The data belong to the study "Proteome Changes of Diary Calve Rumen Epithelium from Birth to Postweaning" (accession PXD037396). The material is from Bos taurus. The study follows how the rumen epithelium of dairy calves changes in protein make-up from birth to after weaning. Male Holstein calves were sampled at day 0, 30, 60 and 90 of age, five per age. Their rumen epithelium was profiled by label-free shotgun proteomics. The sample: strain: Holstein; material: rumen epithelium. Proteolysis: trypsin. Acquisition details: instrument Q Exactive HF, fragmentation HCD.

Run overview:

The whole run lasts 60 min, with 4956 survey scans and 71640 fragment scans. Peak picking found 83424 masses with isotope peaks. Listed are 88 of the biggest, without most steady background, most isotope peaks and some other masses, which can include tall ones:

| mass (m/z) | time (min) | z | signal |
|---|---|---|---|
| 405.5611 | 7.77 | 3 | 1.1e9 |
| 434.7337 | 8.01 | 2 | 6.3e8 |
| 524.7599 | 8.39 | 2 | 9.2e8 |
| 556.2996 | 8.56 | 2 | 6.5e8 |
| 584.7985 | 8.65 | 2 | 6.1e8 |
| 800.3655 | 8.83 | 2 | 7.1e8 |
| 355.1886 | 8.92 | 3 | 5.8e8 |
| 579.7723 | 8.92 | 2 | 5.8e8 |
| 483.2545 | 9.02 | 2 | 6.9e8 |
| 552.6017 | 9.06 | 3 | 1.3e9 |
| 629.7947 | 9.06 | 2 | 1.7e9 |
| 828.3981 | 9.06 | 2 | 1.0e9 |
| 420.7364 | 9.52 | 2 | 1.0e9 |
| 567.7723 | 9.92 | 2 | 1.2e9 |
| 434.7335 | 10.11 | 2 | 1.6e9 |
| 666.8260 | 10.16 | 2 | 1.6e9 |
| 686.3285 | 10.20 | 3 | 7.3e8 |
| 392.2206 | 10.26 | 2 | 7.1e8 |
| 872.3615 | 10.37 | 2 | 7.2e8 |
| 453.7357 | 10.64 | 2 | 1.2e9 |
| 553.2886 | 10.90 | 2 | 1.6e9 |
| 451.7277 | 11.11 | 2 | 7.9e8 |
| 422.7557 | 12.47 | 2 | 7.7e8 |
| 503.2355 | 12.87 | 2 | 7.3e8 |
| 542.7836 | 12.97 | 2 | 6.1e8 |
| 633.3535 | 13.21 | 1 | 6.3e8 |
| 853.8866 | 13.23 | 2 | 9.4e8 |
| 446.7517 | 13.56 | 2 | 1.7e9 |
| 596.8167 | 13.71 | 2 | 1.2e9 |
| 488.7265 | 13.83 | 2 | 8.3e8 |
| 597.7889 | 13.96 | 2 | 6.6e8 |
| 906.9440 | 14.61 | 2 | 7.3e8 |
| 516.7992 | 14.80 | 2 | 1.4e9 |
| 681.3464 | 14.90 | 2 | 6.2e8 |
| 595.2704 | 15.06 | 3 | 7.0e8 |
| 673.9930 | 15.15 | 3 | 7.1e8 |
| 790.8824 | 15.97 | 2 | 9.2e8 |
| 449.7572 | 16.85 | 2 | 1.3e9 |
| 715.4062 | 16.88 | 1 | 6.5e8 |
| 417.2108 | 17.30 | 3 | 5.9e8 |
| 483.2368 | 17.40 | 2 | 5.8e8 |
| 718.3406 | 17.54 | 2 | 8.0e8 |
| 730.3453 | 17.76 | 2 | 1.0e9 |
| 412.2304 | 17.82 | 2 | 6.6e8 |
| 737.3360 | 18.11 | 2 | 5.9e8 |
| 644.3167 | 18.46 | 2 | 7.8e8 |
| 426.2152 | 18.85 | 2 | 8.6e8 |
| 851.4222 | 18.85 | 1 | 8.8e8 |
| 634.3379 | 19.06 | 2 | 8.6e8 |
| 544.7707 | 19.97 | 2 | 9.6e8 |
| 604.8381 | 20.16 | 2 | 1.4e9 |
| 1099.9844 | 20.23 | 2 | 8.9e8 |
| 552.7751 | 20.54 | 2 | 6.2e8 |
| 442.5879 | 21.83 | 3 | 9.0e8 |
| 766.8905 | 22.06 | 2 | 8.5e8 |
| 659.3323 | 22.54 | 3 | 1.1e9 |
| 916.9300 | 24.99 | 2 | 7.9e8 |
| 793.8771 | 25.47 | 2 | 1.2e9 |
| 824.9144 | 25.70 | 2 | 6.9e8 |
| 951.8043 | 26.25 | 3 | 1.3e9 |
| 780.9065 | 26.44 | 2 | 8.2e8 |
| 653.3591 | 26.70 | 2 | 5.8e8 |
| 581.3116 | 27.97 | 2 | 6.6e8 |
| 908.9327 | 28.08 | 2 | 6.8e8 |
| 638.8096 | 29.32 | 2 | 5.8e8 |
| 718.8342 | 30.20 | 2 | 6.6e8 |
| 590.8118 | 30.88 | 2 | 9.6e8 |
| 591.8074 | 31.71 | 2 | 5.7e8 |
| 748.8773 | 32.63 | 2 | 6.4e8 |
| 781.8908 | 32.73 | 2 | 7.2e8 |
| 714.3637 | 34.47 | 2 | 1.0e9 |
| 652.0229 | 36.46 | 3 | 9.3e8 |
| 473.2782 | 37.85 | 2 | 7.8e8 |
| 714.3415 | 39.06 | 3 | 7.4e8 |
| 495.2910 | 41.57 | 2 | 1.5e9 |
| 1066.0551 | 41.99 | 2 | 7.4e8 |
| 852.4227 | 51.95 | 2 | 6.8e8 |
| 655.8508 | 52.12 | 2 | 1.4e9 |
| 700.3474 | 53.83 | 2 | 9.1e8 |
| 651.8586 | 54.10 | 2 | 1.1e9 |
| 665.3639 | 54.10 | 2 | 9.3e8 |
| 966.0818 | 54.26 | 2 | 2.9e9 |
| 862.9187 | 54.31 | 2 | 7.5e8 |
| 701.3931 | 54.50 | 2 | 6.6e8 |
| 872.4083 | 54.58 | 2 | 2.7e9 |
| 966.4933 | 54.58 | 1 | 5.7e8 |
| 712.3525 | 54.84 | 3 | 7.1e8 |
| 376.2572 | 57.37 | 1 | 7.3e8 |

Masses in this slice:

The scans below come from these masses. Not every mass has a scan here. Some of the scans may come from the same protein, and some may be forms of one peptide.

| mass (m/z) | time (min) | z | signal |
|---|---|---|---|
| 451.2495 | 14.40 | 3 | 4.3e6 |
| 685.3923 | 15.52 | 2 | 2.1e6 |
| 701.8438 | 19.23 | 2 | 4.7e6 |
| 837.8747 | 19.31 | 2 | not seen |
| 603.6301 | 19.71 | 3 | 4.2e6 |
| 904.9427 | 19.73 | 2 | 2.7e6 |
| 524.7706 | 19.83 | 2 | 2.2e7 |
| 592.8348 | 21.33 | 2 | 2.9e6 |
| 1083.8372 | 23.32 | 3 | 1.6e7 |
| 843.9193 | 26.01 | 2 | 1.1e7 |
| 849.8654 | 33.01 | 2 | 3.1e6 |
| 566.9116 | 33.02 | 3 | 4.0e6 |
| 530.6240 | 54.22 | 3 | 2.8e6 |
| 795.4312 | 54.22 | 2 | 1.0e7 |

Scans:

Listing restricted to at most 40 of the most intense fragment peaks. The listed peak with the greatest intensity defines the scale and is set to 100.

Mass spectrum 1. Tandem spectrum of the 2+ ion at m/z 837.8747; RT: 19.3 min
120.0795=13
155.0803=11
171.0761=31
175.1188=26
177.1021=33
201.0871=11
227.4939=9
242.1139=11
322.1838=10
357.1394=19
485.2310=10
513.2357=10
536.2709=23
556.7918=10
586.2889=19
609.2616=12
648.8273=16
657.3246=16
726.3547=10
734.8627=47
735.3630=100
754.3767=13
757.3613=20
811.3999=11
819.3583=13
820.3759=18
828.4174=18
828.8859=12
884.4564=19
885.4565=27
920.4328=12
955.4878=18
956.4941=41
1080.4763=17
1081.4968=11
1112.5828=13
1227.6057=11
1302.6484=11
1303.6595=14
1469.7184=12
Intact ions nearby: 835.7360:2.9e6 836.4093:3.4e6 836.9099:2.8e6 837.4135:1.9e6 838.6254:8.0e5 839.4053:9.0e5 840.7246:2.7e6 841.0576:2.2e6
Proposed peptide: GVVSDHC[+57.0215]YPFSGHGR
Chance of being right: 90%
Protein: Tubulointerstitial nephritis antigen like 1 (TINAGL1, E1B9H1)
What each peak is:
120.0795	Imm-F
175.1188	y1
609.2616	y10++
757.3613	y7
828.8859	prec-H2O++
920.4328	y8
1080.4763	y9

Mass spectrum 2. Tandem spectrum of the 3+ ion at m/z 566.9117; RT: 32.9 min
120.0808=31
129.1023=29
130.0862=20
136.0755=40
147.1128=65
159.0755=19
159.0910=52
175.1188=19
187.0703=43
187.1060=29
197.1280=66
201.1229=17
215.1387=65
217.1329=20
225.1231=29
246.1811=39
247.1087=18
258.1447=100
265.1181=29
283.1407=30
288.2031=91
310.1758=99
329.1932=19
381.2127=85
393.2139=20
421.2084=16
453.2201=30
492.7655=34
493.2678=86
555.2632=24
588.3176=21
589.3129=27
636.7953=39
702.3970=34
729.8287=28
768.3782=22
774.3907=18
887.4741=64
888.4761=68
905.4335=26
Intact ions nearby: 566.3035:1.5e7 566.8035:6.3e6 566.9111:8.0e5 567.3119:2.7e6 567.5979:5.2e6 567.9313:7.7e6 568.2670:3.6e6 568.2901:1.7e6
Proposed peptide: EYWMDAEGEMKPGR
Chance of being right: 90%
Protein: Activated RNA polymerase II transcriptional coactivator p15 (SUB1, A0A3Q1MMQ9)
What each peak is:
136.0755	Imm-Y
159.0910	Imm-W
175.1188	y1
265.1181	a2
329.1932	y3
588.3176	y5
774.3907	y7

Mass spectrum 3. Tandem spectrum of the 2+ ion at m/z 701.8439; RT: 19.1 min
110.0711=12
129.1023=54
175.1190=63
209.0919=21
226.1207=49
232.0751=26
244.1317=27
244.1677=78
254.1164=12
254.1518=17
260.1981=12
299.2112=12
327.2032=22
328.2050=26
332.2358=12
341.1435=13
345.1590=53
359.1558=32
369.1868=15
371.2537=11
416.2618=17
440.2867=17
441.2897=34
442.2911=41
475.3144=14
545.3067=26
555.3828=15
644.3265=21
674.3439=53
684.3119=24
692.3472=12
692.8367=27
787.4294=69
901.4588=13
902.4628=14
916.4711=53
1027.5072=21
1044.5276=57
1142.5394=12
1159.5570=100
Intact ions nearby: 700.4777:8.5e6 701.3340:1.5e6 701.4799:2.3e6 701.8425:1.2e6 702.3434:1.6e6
Proposed peptide: DKDQEIEELQR
Chance of being right: 99%
Protein: Periplakin (PPL, F1N2K8)
What each peak is:
175.1190	y1
226.1207	b2-H2O
244.1317	b2
341.1435	b3-H2O
359.1558	b3
416.2618	y3
545.3067	y4
644.3265	y10++
674.3439	y5
692.8367	prec-H2O++
787.4294	y6
916.4711	y7
1027.5072	y8-NH3
1044.5276	y8
1142.5394	y9-NH3
1159.5570	y9

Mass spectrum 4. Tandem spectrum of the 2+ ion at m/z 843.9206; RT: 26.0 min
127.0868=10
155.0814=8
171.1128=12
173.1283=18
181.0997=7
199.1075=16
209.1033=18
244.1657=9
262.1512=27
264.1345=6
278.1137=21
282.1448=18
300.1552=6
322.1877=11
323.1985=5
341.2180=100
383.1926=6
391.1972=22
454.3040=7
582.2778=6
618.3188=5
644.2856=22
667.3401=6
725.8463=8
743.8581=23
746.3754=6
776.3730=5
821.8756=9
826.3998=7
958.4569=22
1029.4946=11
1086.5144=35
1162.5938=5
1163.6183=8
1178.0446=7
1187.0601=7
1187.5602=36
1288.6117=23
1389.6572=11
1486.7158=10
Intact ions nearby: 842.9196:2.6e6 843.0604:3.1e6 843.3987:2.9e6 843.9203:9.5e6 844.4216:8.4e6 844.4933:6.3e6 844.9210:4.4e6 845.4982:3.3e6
Proposed peptide: SLPTTTGADPGAQLDSR
Chance of being right: 99%
Protein: Periplakin (PPL, F1N2K8)
What each peak is:
173.1283	a2
262.1512	y2
282.1448	internal PTT-H2O
300.1552	internal PTT
618.3188	y5
743.8581	y15++
746.3754	y7
826.3998	b9-H2O
958.4569	y9
1029.4946	y10
1086.5144	y11
1187.5602	y12
1288.6117	y13
1389.6572	y14
1486.7158	y15

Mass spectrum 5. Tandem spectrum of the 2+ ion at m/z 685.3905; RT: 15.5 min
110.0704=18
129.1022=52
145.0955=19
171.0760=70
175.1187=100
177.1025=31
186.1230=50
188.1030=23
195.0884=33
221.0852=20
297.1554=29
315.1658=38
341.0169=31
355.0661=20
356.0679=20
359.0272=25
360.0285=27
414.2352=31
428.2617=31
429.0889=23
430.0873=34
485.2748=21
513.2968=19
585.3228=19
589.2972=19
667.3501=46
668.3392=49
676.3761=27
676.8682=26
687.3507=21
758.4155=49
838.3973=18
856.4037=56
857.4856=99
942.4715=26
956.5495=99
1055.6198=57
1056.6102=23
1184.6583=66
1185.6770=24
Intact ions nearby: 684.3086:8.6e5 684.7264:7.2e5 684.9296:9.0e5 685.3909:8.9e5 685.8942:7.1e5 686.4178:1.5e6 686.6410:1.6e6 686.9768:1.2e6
Proposed peptide: GKEVVVQQEVVR
Chance of being right: 99%
Protein: Periplakin (PPL, F1N2K8)
What each peak is:
175.1187	y1
186.1230	b2
297.1554	b3-H2O
315.1658	b3
414.2352	b4
485.2748	y4-NH3
513.2968	b5
758.4155	y6
857.4856	y7
956.5495	y8
1055.6198	y9
1184.6583	y10

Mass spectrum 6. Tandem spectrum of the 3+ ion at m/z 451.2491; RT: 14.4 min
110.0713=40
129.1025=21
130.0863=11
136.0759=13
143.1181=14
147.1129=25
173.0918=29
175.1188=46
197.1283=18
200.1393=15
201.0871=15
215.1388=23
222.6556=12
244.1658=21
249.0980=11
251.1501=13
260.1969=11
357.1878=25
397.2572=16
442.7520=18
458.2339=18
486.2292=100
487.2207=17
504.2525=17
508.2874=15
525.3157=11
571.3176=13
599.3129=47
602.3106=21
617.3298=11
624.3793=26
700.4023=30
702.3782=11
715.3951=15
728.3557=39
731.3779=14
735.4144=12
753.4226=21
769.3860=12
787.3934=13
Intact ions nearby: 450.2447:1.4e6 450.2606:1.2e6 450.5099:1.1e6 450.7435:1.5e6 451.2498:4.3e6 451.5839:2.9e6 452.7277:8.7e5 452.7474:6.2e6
Proposed peptide: REAELEVQHLK
Chance of being right: 99%
Protein: Periplakin (PPL, F1N2K8)
What each peak is:
110.0713	Imm-H
129.1025	y1-H2O
130.0863	y1-NH3
147.1129	y1
173.0918	internal EA-CO
201.0871	internal EA
251.1501	internal HL
260.1969	y2
357.1878	b3
397.2572	y3
458.2339	a4
486.2292	b4
508.2874	y4-NH3
525.3157	y4
571.3176	a5
599.3129	b5
624.3793	y5
728.3557	b6
735.4144	y6-H2O
753.4226	y6

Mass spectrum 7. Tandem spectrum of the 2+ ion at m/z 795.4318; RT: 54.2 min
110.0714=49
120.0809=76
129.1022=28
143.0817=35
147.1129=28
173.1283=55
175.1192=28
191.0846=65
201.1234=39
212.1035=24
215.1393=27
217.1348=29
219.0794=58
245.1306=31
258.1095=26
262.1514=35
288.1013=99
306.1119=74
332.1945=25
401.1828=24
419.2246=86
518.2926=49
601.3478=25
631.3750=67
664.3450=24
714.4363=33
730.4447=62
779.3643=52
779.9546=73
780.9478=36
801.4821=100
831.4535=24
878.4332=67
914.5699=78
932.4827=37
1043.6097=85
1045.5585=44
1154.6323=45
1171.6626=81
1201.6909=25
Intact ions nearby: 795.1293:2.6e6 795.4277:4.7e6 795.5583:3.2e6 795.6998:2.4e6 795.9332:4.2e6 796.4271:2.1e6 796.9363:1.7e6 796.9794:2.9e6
Proposed peptide: SMSIQELAVLVSGQK
Chance of being right: 99%
Protein: Periplakin (PPL, F1N2K8)
What each peak is:
129.1022	y1-H2O
147.1129	y1
173.1283	internal SI-CO
191.0846	a2
201.1234	internal SI
219.0794	b2
258.1095	internal QE
288.1013	b3-H2O
306.1119	b3
332.1945	y3
401.1828	b4-H2O
419.2246	y4
518.2926	y5
631.3750	y6
730.4447	y7
801.4821	y8
914.5699	y9
1043.6097	y10
1171.6626	y11

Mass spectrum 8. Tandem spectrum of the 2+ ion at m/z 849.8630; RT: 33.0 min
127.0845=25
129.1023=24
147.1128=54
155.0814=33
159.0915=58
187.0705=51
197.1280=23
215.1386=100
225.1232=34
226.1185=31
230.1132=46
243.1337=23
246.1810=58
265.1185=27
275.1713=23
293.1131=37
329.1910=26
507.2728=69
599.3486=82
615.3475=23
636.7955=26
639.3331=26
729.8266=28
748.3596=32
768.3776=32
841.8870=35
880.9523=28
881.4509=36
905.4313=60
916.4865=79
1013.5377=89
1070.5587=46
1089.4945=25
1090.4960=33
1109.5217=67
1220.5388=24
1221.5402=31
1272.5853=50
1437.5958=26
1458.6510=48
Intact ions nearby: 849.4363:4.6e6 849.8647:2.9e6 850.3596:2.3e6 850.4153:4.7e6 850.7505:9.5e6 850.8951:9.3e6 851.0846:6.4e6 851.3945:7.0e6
Proposed peptide: EYWMDAEGEMKPGR
Chance of being right: 90%
Protein: Activated RNA polymerase II transcriptional coactivator p15 (SUB1, A0A3Q1MMQ9)
What each peak is:
159.0915	Imm-W
265.1185	a2
293.1131	b2
329.1910	y3
1089.4945	y10
1090.4960	y10 isotope
1220.5388	y11
1221.5402	y11 isotope

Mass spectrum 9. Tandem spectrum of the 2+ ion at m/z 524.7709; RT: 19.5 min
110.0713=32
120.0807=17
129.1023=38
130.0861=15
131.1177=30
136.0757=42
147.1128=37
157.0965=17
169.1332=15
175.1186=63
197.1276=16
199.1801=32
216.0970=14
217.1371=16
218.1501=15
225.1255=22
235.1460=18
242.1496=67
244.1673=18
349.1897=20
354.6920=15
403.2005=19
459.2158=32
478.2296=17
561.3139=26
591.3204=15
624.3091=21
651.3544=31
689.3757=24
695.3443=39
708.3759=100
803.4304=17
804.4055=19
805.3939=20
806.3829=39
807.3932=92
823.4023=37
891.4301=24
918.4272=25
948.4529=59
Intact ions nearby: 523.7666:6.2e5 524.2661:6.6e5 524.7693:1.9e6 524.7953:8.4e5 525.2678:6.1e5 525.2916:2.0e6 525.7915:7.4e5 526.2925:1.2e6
Proposed peptide: LQSEIEMAK
Chance of being right: 99%
Protein: Periplakin (PPL, F1N2K8)
What each peak is:
129.1023	y1-H2O
130.0861	y1-NH3
147.1128	y1
218.1501	y2
225.1255	b2-NH3
242.1496	b2
349.1897	y3
478.2296	y4
591.3204	y5
807.3932	y7
918.4272	y8-NH3

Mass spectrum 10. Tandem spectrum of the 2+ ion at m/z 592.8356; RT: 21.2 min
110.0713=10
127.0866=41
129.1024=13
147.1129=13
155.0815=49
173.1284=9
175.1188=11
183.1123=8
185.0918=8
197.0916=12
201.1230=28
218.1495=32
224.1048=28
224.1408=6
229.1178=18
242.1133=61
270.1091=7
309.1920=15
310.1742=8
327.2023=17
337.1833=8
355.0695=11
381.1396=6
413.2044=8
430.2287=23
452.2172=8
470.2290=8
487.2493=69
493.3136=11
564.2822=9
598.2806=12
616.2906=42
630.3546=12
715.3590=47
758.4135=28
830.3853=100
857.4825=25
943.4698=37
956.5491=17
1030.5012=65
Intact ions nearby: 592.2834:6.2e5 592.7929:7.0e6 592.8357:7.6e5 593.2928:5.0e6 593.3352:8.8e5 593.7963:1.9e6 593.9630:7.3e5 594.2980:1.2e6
Compared with scan 5, the neutral mass is about 185.11 Da lighter. Recurring here: scan 5's y1, y6, y7 and y8.
Proposed peptide: EVVVQQEVVR
Chance of being right: 99%
Protein: Periplakin (PPL, F1N2K8)
What each peak is:
175.1188	y1
201.1230	a2
229.1178	b2
310.1742	b3-H2O
630.3546	y5
758.4135	y6
857.4825	y7
956.5491	y8
Another precursor seems to contribute: GPSLDVEGPDAK (2+, m/z 592.79): y1 147.1129, b2 155.0815, y2 218.1495, b3 242.1133, y4 430.2287, y5 487.2493, y6 616.2906, y7 715.3590, y8 830.3853, y9 943.4698, y10 1030.5012

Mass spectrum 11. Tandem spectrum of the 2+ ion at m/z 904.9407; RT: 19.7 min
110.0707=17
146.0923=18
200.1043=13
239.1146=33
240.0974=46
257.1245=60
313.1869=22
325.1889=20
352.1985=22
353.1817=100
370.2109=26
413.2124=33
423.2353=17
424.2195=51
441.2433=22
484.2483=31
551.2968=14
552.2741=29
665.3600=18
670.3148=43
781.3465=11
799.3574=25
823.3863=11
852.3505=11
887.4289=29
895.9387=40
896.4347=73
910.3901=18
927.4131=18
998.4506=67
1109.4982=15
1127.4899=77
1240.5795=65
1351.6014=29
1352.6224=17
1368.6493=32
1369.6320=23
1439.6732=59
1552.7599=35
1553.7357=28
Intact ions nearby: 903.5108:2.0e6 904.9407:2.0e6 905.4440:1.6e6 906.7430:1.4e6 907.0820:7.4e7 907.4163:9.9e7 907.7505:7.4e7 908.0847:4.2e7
Proposed peptide: QQLAQLEAQEGEAHEK
Chance of being right: 99%
Protein: Periplakin (PPL, F1N2K8)
What each peak is:
110.0707	Imm-H
200.1043	internal AQ
239.1146	b2-H2O
240.0974	b2-NH3
257.1245	b2
313.1869	internal QLA
352.1985	b3-H2O
353.1817	b3-NH3
370.2109	b3
413.2124	y3
423.2353	b4-H2O
424.2195	b4-NH3
441.2433	b4
484.2483	y4
551.2968	b5-H2O
552.2741	b5-NH3
665.3600	b6-NH3
670.3148	y6
781.3465	y7-H2O
799.3574	y7
823.3863	b15-NH3++
895.9387	prec-H2O++
896.4347	prec-NH3++
910.3901	y8-NH3
927.4131	y8
998.4506	y9
1109.4982	y10-H2O
1127.4899	y10
1240.5795	y11
1351.6014	y12-NH3
1368.6493	y12
1439.6732	y13
1552.7599	y14

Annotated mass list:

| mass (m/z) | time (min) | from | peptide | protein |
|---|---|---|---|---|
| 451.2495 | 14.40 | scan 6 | REAELEVQHLK | PPL |
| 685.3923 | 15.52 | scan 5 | GKEVVVQQEVVR | PPL |
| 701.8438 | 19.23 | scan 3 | DKDQEIEELQR | PPL |
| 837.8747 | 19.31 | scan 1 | GVVSDHC[+57.0215]YPFSGHGR | TINAGL1 |
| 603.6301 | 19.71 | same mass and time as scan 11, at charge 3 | QQLAQLEAQEGEAHEK | PPL |
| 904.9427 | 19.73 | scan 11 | QQLAQLEAQEGEAHEK | PPL |
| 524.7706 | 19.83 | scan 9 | LQSEIEMAK | PPL |
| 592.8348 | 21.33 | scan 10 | EVVVQQEVVR | PPL |
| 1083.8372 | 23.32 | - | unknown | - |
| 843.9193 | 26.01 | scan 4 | SLPTTTGADPGAQLDSR | PPL |
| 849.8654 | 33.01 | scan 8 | EYWMDAEGEMKPGR | SUB1 |
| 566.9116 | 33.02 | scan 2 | EYWMDAEGEMKPGR | SUB1 |
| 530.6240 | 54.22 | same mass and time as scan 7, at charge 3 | SMSIQELAVLVSGQK | PPL |
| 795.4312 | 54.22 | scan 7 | SMSIQELAVLVSGQK | PPL |

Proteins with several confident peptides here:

- Scans 3, 4, 5, 6, 7, 9, 10 and 11: 8 peptides of Periplakin (PPL, F1N2K8). These scans cover residues 1458-1469, 1526-1552, 1694-1702, 1710-1726, 1743-1753 and 1857-1871 of its 1871 residues.